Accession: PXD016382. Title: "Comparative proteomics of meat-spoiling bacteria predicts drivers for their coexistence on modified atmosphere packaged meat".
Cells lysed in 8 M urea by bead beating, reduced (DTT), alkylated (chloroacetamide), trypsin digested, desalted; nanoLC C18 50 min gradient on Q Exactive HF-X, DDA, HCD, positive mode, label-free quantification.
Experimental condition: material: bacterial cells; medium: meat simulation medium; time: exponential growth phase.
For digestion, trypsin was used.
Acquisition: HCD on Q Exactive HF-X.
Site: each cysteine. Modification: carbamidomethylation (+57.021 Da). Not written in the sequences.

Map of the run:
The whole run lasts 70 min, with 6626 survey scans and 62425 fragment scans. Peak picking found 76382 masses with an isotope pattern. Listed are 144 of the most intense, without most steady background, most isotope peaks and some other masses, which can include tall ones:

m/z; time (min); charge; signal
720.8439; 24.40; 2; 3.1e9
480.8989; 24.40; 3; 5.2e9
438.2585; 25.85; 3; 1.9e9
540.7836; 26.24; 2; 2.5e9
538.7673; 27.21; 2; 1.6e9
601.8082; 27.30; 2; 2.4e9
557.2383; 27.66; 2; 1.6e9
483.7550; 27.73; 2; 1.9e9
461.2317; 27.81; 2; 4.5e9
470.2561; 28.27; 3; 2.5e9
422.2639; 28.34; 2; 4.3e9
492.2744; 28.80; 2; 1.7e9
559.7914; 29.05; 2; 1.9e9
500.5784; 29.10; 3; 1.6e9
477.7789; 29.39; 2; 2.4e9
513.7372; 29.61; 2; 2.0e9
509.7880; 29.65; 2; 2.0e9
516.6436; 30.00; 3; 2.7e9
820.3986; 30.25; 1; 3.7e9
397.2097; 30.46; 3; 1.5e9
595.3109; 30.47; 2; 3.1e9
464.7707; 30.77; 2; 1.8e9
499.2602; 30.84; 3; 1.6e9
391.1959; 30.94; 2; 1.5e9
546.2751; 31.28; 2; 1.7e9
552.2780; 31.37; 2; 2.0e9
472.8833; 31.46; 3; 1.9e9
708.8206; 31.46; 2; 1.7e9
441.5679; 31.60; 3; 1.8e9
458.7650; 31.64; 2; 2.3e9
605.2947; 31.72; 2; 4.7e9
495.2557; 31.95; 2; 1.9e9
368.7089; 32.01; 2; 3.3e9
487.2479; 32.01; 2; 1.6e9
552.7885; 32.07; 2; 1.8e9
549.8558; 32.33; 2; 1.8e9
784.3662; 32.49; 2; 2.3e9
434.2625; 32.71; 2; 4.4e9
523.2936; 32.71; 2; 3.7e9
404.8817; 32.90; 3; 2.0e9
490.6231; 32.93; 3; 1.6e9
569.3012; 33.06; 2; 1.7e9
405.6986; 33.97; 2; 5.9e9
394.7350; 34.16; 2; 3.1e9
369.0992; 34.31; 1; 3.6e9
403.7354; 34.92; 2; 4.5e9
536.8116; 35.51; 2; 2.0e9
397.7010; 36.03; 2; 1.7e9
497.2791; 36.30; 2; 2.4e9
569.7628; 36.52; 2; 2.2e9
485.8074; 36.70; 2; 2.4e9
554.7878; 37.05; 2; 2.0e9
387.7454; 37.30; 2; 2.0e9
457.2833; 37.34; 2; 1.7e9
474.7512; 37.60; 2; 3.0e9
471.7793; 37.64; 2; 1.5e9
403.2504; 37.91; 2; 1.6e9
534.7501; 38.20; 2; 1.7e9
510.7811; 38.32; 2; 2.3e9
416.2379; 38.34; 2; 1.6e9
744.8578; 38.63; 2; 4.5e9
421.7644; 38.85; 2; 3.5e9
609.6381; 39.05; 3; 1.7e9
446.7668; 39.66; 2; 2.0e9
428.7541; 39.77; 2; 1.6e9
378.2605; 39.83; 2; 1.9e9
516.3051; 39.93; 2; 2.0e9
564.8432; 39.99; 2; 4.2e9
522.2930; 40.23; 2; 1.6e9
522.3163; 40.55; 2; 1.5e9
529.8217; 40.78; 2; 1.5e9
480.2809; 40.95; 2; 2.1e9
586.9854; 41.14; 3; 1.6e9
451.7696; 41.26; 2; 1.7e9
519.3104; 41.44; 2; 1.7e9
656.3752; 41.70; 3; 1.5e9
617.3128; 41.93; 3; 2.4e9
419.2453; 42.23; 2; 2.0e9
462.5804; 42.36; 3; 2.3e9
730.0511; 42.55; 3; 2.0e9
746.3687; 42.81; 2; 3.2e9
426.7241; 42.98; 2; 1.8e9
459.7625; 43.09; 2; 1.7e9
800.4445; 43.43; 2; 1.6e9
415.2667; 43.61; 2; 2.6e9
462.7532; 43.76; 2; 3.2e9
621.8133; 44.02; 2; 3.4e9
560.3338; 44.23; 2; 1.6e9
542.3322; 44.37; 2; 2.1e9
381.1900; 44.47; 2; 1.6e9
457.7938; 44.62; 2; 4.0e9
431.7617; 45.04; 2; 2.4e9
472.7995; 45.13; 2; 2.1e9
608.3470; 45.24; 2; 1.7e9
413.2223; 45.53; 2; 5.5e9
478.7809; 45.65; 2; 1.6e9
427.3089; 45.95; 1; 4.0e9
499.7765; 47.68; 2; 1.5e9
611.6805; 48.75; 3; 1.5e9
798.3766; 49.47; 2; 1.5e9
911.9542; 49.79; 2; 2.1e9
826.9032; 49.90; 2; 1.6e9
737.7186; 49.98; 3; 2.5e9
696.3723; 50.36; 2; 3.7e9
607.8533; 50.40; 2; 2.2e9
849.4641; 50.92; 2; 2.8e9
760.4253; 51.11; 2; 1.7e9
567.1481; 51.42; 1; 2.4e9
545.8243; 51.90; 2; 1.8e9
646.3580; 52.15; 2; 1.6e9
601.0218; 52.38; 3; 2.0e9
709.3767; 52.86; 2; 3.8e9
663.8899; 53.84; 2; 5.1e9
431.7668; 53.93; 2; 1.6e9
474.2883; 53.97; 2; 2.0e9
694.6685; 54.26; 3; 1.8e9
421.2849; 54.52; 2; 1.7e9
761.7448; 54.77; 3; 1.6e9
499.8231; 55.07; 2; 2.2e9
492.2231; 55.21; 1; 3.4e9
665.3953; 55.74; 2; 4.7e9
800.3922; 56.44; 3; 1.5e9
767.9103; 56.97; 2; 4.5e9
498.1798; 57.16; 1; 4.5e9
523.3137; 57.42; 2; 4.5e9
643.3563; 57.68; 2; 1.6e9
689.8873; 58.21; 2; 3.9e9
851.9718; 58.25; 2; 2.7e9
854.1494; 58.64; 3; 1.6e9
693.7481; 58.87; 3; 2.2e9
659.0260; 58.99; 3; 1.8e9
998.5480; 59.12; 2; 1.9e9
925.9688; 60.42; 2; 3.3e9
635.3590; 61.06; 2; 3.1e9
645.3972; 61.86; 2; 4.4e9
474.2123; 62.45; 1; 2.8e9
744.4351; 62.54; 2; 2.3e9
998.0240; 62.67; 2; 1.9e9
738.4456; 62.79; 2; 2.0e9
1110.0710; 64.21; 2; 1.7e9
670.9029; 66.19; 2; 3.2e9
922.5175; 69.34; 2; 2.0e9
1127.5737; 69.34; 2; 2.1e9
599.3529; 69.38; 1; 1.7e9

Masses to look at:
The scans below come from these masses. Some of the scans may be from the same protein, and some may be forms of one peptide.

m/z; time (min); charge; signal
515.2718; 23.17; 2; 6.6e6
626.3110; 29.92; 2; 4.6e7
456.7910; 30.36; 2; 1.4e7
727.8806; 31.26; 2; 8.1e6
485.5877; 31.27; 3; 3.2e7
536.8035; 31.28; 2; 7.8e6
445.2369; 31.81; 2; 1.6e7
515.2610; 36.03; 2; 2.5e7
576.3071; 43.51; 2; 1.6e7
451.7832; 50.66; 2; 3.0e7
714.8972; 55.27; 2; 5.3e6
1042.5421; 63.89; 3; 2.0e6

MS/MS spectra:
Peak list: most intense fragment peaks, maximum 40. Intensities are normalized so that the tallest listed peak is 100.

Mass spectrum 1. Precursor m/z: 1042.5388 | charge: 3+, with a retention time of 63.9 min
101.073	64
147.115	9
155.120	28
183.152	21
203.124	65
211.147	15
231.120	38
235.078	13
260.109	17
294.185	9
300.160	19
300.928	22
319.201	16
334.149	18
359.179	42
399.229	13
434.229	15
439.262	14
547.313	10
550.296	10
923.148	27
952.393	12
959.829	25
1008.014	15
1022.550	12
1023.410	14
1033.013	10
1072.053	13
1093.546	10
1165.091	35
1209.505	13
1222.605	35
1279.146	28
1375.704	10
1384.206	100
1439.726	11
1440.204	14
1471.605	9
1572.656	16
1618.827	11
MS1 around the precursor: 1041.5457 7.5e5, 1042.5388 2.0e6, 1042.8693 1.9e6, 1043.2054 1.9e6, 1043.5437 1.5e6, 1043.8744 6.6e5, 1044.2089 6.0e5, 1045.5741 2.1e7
Peptide: VMQPILDWQTEFEQTKEYAQLLDATK
Posterior probability: 0.99
Protein: SEC-C metal-binding domain-containing protein (RAK27_07635, A0AAW9JY25)
Peak labels:
101.073	64	immonium Q
147.115	9	y1
155.120	28	n/a
183.152	21	internal-PI-CO
203.124	65	a2
211.147	15	internal-PI
231.120	38	b2
235.078	13	n/a
260.109	17	internal-MQ
294.185	9	n/a
300.160	19	internal-LDA
300.928	22	n/a
319.201	16	y3
334.149	18	n/a
359.179	42	b3
399.229	13	n/a
434.229	15	y4
439.262	14	internal-PILD
547.313	10	y5
550.296	10	n/a
923.148	27	y23^3+
952.393	12	n/a
959.829	25	n/a
1008.014	15	y17^2+
1022.550	12	y9
1023.410	14	n/a
1033.013	10	n/a
1072.053	13	y18^2+
1093.546	10	b9-H2O
1165.091	35	y19^2+
1209.505	13	n/a
1222.605	35	y20^2+
1279.146	28	y21^2+
1375.704	10	y23-NH3^2+
1384.206	100	y23^2+
1439.726	11	b24^2+
1440.204	14	n/a
1471.605	9	n/a
1572.656	16	n/a
1618.827	11	n/a

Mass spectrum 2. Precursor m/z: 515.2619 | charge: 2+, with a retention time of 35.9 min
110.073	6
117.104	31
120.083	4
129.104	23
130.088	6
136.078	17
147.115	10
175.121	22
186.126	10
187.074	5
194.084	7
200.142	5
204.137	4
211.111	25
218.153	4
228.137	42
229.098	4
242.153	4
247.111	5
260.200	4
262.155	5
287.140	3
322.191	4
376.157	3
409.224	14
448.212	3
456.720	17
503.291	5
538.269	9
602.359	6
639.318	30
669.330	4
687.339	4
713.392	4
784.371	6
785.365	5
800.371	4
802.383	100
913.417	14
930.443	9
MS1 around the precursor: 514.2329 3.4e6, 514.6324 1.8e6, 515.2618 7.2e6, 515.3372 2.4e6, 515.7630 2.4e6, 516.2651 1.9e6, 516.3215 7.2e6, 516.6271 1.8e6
Peptide: VQYTEFSR
Posterior probability: 0.99
Protein: SEC-C metal-binding domain-containing protein (RAK27_07635, A0AAW9JY25)
Peak labels:
110.073	6	n/a
117.104	31	n/a
120.083	4	immonium F
129.104	23	n/a
130.088	6	n/a
136.078	17	immonium Y
147.115	10	n/a
175.121	22	y1
186.126	10	n/a
187.074	5	n/a
194.084	7	n/a
200.142	5	a2
204.137	4	n/a
211.111	25	b2-NH3
218.153	4	n/a
228.137	42	b2
229.098	4	n/a
242.153	4	n/a
247.111	5	n/a
260.200	4	n/a
262.155	5	y2
287.140	3	n/a
322.191	4	n/a
376.157	3	n/a
409.224	14	y3
448.212	3	n/a
456.720	17	y7-H2O^2+
503.291	5	n/a
538.269	9	y4
602.359	6	n/a
639.318	30	y5
669.330	4	n/a
687.339	4	n/a
713.392	4	n/a
784.371	6	y6-H2O
785.365	5	n/a
800.371	4	n/a
802.383	100	y6
913.417	14	y7-NH3
930.443	9	y7

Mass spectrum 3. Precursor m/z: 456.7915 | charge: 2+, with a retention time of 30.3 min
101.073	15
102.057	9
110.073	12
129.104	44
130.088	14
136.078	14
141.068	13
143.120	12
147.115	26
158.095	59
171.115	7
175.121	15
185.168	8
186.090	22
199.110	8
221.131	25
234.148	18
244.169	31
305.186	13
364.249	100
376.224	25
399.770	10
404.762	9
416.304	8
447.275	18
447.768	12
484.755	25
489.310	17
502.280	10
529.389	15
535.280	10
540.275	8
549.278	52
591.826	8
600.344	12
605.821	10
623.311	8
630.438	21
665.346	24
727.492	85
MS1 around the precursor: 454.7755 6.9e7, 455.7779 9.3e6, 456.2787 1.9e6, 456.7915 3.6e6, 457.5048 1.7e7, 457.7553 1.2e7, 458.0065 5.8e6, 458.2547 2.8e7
Peptide: NAPTLLKR
Posterior probability: 0.99
Protein: SEC-C metal-binding domain-containing protein (RAK27_07635, A0AAW9JY25)
Peak labels:
101.073	15	n/a
102.057	9	n/a
110.073	12	n/a
129.104	44	n/a
130.088	14	n/a
136.078	14	n/a
141.068	13	n/a
143.120	12	n/a
147.115	26	n/a
158.095	59	a2
171.115	7	n/a
175.121	15	y1
185.168	8	n/a
186.090	22	b2
199.110	8	n/a
221.131	25	n/a
234.148	18	n/a
244.169	31	n/a
305.186	13	n/a
364.249	100	y6^2+
376.224	25	n/a
399.770	10	y7^2+
404.762	9	n/a
416.304	8	y3
447.275	18	n/a
447.768	12	n/a
484.755	25	n/a
489.310	17	n/a
502.280	10	n/a
529.389	15	y4
535.280	10	n/a
540.275	8	n/a
549.278	52	n/a
591.826	8	n/a
600.344	12	n/a
605.821	10	n/a
623.311	8	n/a
630.438	21	y5
665.346	24	n/a
727.492	85	y6

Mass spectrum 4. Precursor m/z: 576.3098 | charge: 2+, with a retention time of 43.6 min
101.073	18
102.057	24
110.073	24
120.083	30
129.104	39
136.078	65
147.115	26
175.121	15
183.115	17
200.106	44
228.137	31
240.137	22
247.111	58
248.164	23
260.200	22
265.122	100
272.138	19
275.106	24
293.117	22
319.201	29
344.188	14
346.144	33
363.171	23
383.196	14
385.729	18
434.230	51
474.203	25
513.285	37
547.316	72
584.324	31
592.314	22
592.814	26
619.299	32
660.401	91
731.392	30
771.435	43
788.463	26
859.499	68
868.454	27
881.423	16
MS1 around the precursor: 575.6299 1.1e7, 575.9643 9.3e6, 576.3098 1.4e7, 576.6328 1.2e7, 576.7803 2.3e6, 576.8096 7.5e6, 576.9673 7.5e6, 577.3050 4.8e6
Against scan 1, the neutral mass is about 1973.99 Da lighter. Shared peaks include scan 1's y1, y3, y4 and y5.
Peptide: EYAQLLDATK
Posterior probability: 0.99
Protein: SEC-C metal-binding domain-containing protein (RAK27_07635, A0AAW9JY25)
Peak labels:
101.073	18	immonium Q
102.057	24	a1
110.073	24	n/a
120.083	30	n/a
129.104	39	y1-H2O
136.078	65	immonium Y
147.115	26	y1
175.121	15	n/a
183.115	17	n/a
200.106	44	internal-AQ
228.137	31	n/a
240.137	22	n/a
247.111	58	n/a
248.164	23	y2
260.200	22	n/a
265.122	100	a2
272.138	19	n/a
275.106	24	b2-H2O
293.117	22	b2
319.201	29	y3
344.188	14	n/a
346.144	33	b3-H2O
363.171	23	internal-YAQ
383.196	14	n/a
385.729	18	y7-H2O^2+
434.230	51	y4
474.203	25	b4-H2O
513.285	37	n/a
547.316	72	y5
584.324	31	n/a
592.314	22	n/a
592.814	26	n/a
619.299	32	n/a
660.401	91	y6
731.392	30	n/a
771.435	43	y7-NH3
788.463	26	y7
859.499	68	y8
868.454	27	n/a
881.423	16	n/a
Likely co-fragmented peptide: INAENPAFHFAPSPGR (3+, m/z 575.63): y1 175.121, b2 228.137, y5 513.285, y6 584.324, y7 731.392, y8 868.454

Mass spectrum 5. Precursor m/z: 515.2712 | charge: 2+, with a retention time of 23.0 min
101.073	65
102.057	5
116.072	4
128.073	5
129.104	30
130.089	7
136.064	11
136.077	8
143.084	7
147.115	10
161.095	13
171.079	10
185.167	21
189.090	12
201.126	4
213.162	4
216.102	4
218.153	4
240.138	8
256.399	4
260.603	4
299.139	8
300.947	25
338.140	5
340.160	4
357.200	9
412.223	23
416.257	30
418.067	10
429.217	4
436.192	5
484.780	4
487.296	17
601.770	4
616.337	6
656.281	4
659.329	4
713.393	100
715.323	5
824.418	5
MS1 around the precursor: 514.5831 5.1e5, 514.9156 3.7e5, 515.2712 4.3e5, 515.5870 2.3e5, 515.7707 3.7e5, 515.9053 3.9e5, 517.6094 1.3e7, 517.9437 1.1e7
Peptide: TSQPEAPTAK
Posterior probability: 0.99
Protein: SEC-C metal-binding domain-containing protein (RAK27_07635, A0AAW9JY25)
Peak labels:
101.073	65	immonium Q
102.057	5	immonium E
116.072	4	n/a
128.073	5	n/a
129.104	30	y1-H2O
130.089	7	y1-NH3
136.064	11	n/a
136.077	8	n/a
143.084	7	n/a
147.115	10	y1
161.095	13	a2
171.079	10	b2-H2O
185.167	21	n/a
189.090	12	b2
201.126	4	y2-NH3
213.162	4	n/a
216.102	4	internal-SQ
218.153	4	y2
240.138	8	n/a
256.399	4	n/a
260.603	4	n/a
299.139	8	b3-H2O
300.947	25	n/a
338.140	5	n/a
340.160	4	n/a
357.200	9	y7^2+
412.223	23	y8-H2O^2+
416.257	30	y4
418.067	10	n/a
429.217	4	n/a
436.192	5	n/a
484.780	4	n/a
487.296	17	y5
601.770	4	n/a
616.337	6	y6
656.281	4	n/a
659.329	4	n/a
713.393	100	y7
715.323	5	n/a
824.418	5	n/a

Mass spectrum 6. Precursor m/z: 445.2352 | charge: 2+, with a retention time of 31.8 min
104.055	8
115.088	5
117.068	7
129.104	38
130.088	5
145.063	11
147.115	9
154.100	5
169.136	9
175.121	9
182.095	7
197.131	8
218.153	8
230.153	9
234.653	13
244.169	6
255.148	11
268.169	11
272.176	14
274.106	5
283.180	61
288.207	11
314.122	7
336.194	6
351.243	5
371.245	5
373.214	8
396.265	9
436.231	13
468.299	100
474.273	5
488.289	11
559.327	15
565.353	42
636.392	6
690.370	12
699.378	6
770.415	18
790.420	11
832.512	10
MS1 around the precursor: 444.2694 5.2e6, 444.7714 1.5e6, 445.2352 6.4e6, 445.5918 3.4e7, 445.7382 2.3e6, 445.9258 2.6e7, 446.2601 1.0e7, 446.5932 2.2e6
Peptide: QAMAAEIR
Posterior probability: 0.90
Protein: Glycosyltransferase family 4 protein (RAK27_07430, A0AAW9JV64)
Peak labels:
104.055	8	immonium M
115.088	5	n/a
117.068	7	n/a
129.104	38	n/a
130.088	5	n/a
145.063	11	n/a
147.115	9	n/a
154.100	5	n/a
169.136	9	n/a
175.121	9	y1
182.095	7	b2-H2O
197.131	8	n/a
218.153	8	n/a
230.153	9	n/a
234.653	13	n/a
244.169	6	n/a
255.148	11	n/a
268.169	11	n/a
272.176	14	n/a
274.106	5	n/a
283.180	61	n/a
288.207	11	y2
314.122	7	b3-NH3
336.194	6	n/a
351.243	5	n/a
371.245	5	n/a
373.214	8	n/a
396.265	9	n/a
436.231	13	parent-H2O^2+
468.299	100	n/a
474.273	5	n/a
488.289	11	y4
559.327	15	y5
565.353	42	n/a
636.392	6	n/a
690.370	12	y6
699.378	6	n/a
770.415	18	n/a
790.420	11	n/a
832.512	10	n/a
Likely co-fragmented peptide: SGETKPVAPPVPR (3+, m/z 445.59): b2 145.063, y2 272.176, b3 274.106, y3 371.245, y4 468.299, y5 565.353, y6 636.392, b7 699.378, b8 770.415, y8 832.512

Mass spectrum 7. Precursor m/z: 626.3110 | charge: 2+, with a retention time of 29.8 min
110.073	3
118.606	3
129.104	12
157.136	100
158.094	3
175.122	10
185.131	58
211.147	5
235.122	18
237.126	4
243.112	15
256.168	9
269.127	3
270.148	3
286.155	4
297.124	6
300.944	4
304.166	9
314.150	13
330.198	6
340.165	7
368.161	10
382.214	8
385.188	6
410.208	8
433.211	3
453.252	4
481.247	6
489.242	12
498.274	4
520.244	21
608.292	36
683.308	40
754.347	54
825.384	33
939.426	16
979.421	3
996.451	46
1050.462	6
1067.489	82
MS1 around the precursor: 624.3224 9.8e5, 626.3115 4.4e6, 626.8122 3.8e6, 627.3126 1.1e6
Peptide: AIAGNAAYSEER
Posterior probability: 0.99
Protein: Glycosyltransferase family 4 protein (RAK27_07430, A0AAW9JV64)
Peak labels:
110.073	3	n/a
118.606	3	n/a
129.104	12	n/a
157.136	100	a2
158.094	3	y1-NH3
175.122	10	y1
185.131	58	b2
211.147	5	n/a
235.122	18	n/a
237.126	4	n/a
243.112	15	internal-AGN
256.168	9	b3
269.127	3	n/a
270.148	3	n/a
286.155	4	y2-H2O
297.124	6	n/a
300.944	4	n/a
304.166	9	y2
314.150	13	internal-AGNA
330.198	6	n/a
340.165	7	n/a
368.161	10	n/a
382.214	8	n/a
385.188	6	n/a
410.208	8	b5-NH3
433.211	3	y3
453.252	4	n/a
481.247	6	b6-NH3
489.242	12	n/a
498.274	4	b6
520.244	21	y4
608.292	36	n/a
683.308	40	y5
754.347	54	y6
825.384	33	y7
939.426	16	y8
979.421	3	y9-NH3
996.451	46	y9
1050.462	6	y10-NH3
1067.489	82	y10

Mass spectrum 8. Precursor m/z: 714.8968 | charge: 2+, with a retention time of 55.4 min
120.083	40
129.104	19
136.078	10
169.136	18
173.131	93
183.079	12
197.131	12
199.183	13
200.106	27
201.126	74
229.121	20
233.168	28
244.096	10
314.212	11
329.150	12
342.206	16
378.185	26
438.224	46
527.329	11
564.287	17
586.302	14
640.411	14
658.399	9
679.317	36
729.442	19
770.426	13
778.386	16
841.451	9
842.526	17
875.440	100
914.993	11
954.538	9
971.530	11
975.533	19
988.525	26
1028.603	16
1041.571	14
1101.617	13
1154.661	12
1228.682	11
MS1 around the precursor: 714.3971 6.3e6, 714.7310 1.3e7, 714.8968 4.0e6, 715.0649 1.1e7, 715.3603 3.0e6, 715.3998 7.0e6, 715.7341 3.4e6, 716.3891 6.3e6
Peptide: unidentified

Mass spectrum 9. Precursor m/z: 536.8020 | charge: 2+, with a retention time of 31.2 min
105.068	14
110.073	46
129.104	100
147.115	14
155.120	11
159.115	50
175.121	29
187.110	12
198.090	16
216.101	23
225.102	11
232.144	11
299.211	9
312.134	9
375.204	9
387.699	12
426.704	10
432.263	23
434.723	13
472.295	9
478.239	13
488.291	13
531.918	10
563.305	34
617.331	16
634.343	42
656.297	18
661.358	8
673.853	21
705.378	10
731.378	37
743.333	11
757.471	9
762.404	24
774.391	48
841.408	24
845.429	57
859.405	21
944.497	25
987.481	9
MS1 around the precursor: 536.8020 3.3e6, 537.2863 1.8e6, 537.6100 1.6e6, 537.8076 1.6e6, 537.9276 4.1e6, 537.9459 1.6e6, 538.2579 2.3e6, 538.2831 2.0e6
Peptide: KVAPEMIER
Posterior probability: 0.99
Protein: SEC-C metal-binding domain-containing protein (RAK27_07635, A0AAW9JY25)
Peak labels:
105.068	14	n/a
110.073	46	n/a
129.104	100	n/a
147.115	14	n/a
155.120	11	n/a
159.115	50	n/a
175.121	29	y1
187.110	12	n/a
198.090	16	n/a
216.101	23	n/a
225.102	11	n/a
232.144	11	n/a
299.211	9	b3
312.134	9	n/a
375.204	9	n/a
387.699	12	y6^2+
426.704	10	n/a
432.263	23	n/a
434.723	13	n/a
472.295	9	n/a
478.239	13	n/a
488.291	13	n/a
531.918	10	n/a
563.305	34	n/a
617.331	16	n/a
634.343	42	n/a
656.297	18	n/a
661.358	8	n/a
673.853	21	n/a
705.378	10	n/a
731.378	37	n/a
743.333	11	n/a
757.471	9	n/a
762.404	24	n/a
774.391	48	y6
841.408	24	n/a
845.429	57	y7
859.405	21	n/a
944.497	25	y8
987.481	9	n/a

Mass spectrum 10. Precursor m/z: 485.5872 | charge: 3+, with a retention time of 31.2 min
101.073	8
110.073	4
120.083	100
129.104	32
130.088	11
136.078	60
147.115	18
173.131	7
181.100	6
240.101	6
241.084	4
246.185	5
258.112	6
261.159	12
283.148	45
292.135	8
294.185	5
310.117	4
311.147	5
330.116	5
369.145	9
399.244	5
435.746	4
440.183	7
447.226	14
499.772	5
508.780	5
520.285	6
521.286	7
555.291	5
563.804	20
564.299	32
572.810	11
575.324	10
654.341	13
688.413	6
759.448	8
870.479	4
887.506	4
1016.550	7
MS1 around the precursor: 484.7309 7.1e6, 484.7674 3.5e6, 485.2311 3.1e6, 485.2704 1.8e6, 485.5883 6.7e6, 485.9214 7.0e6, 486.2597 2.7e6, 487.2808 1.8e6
Peptide: FYQEQALKGENK
Posterior probability: 0.99
Protein: Glycosyltransferase family 4 protein (RAK27_07430, A0AAW9JV64)
Peak labels:
101.073	8	immonium Q
110.073	4	n/a
120.083	100	immonium F
129.104	32	y1-H2O
130.088	11	y1-NH3
136.078	60	immonium Y
147.115	18	y1
173.131	7	n/a
181.100	6	n/a
240.101	6	internal-QE-H2O
241.084	4	n/a
246.185	5	n/a
258.112	6	internal-QE
261.159	12	y2
283.148	45	a2
292.135	8	internal-YQ
294.185	5	n/a
310.117	4	n/a
311.147	5	b2
330.116	5	n/a
369.145	9	n/a
399.244	5	n/a
435.746	4	y8-NH3^2+
440.183	7	n/a
447.226	14	y4
499.772	5	y9-H2O^2+
508.780	5	y9^2+
520.285	6	n/a
521.286	7	n/a
555.291	5	n/a
563.804	20	y10-H2O^2+
564.299	32	y10-NH3^2+
572.810	11	y10^2+
575.324	10	y5
654.341	13	y11^2+
688.413	6	y6
759.448	8	y7
870.479	4	y8-NH3
887.506	4	y8
1016.550	7	y9

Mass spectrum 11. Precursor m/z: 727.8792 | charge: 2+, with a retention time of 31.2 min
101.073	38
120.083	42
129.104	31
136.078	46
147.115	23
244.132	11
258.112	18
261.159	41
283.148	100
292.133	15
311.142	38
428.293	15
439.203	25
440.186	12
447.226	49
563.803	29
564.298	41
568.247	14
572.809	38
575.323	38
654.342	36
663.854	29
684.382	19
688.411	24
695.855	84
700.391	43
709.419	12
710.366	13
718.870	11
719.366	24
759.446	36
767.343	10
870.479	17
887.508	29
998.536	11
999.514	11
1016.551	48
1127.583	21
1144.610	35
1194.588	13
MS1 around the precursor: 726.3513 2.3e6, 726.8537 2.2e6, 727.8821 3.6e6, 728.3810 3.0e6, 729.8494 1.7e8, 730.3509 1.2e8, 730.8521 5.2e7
The same neutral mass as scan 10, in a different charge state and at about the same time. The peaks in common include that scan's y4, y5, y6, y7, y8, y9, y10^2+ and y11^2+.
Peptide: FYQEQALKGENK
Posterior probability: 0.99
Protein: Glycosyltransferase family 4 protein (RAK27_07430, A0AAW9JV64)
Peak labels:
101.073	38	immonium Q
120.083	42	immonium F
129.104	31	y1-H2O
136.078	46	immonium Y
147.115	23	y1
244.132	11	y2-NH3
258.112	18	internal-QE
261.159	41	y2
283.148	100	a2
292.133	15	internal-YQ
311.142	38	b2
428.293	15	n/a
439.203	25	b3
440.186	12	n/a
447.226	49	y4
563.803	29	y10-H2O^2+
564.298	41	y10-NH3^2+
568.247	14	b4
572.809	38	y10^2+
575.323	38	y5
654.342	36	y11^2+
663.854	29	n/a
684.382	19	n/a
688.411	24	y6
695.855	84	n/a
700.391	43	n/a
709.419	12	n/a
710.366	13	n/a
718.870	11	parent-H2O^2+
719.366	24	parent-NH3^2+
759.446	36	y7
767.343	10	b6
870.479	17	y8-NH3
887.508	29	y8
998.536	11	y9-H2O
999.514	11	n/a
1016.551	48	y9
1127.583	21	y10-NH3
1144.610	35	y10
1194.588	13	b10

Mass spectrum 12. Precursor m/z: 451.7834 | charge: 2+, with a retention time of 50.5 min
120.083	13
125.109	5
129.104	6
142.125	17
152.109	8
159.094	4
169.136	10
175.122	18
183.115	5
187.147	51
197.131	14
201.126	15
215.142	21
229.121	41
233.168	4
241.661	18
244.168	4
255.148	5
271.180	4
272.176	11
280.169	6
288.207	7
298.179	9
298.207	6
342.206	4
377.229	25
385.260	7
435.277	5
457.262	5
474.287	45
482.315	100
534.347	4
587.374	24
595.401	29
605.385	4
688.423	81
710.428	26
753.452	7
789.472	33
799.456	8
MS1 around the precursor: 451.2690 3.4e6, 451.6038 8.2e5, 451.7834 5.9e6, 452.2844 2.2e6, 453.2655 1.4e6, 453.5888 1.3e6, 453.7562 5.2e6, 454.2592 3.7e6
Peptide: LTTIWIR
Posterior probability: 0.99
Protein: Glycosyltransferase family 4 protein (RAK27_07430, A0AAW9JV64)
Peak labels:
120.083	13	n/a
125.109	5	n/a
129.104	6	n/a
142.125	17	n/a
152.109	8	n/a
159.094	4	immonium W
169.136	10	n/a
175.122	18	y1
183.115	5	n/a
187.147	51	a2
197.131	14	b2-H2O
201.126	15	n/a
215.142	21	b2
229.121	41	n/a
233.168	4	n/a
241.661	18	n/a
244.168	4	n/a
255.148	5	n/a
271.180	4	y2-NH3
272.176	11	n/a
280.169	6	n/a
288.207	7	y2
298.179	9	b3-H2O
298.207	6	n/a
342.206	4	n/a
377.229	25	n/a
385.260	7	n/a
435.277	5	n/a
457.262	5	y3-NH3
474.287	45	y3
482.315	100	n/a
534.347	4	n/a
587.374	24	y4
595.401	29	n/a
605.385	4	n/a
688.423	81	y5
710.428	26	b6-H2O
753.452	7	n/a
789.472	33	y6
799.456	8	n/a

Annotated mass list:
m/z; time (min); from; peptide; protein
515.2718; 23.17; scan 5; TSQPEAPTAK; SEC-C metal-binding domain-containing protein (A0AAW9JY25)
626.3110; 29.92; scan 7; AIAGNAAYSEER; Glycosyltransferase family 4 protein (A0AAW9JV64)
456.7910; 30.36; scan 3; NAPTLLKR; SEC-C metal-binding domain-containing protein (A0AAW9JY25)
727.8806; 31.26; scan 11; FYQEQALKGENK; Glycosyltransferase family 4 protein (A0AAW9JV64)
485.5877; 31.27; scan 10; FYQEQALKGENK; Glycosyltransferase family 4 protein (A0AAW9JV64)
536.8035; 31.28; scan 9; KVAPEMIER; SEC-C metal-binding domain-containing protein (A0AAW9JY25)
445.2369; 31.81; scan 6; QAMAAEIR; Glycosyltransferase family 4 protein (A0AAW9JV64)
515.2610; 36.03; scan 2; VQYTEFSR; SEC-C metal-binding domain-containing protein (A0AAW9JY25)
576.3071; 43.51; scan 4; EYAQLLDATK; SEC-C metal-binding domain-containing protein (A0AAW9JY25)
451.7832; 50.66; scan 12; LTTIWIR; Glycosyltransferase family 4 protein (A0AAW9JV64)
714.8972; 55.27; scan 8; unknown; -
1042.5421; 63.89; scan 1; VMQPILDWQTEFEQTKEYAQLLDATK; SEC-C metal-binding domain-containing protein (A0AAW9JY25)

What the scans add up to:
- Scans 1, 2, 3, 4, 5 and 9: 6 peptides of SEC-C metal-binding domain-containing protein (RAK27_07635, A0AAW9JY25). These scans cover residues 12-37, 50-57, 108-115, 118-126 and 147-156 of its 201 residues.
- Scans 6, 7, 10, 11 and 12: 4 peptides of Glycosyltransferase family 4 protein (RAK27_07430, A0AAW9JV64). These scans cover residues 291-298 and 314-344 of its 352 residues.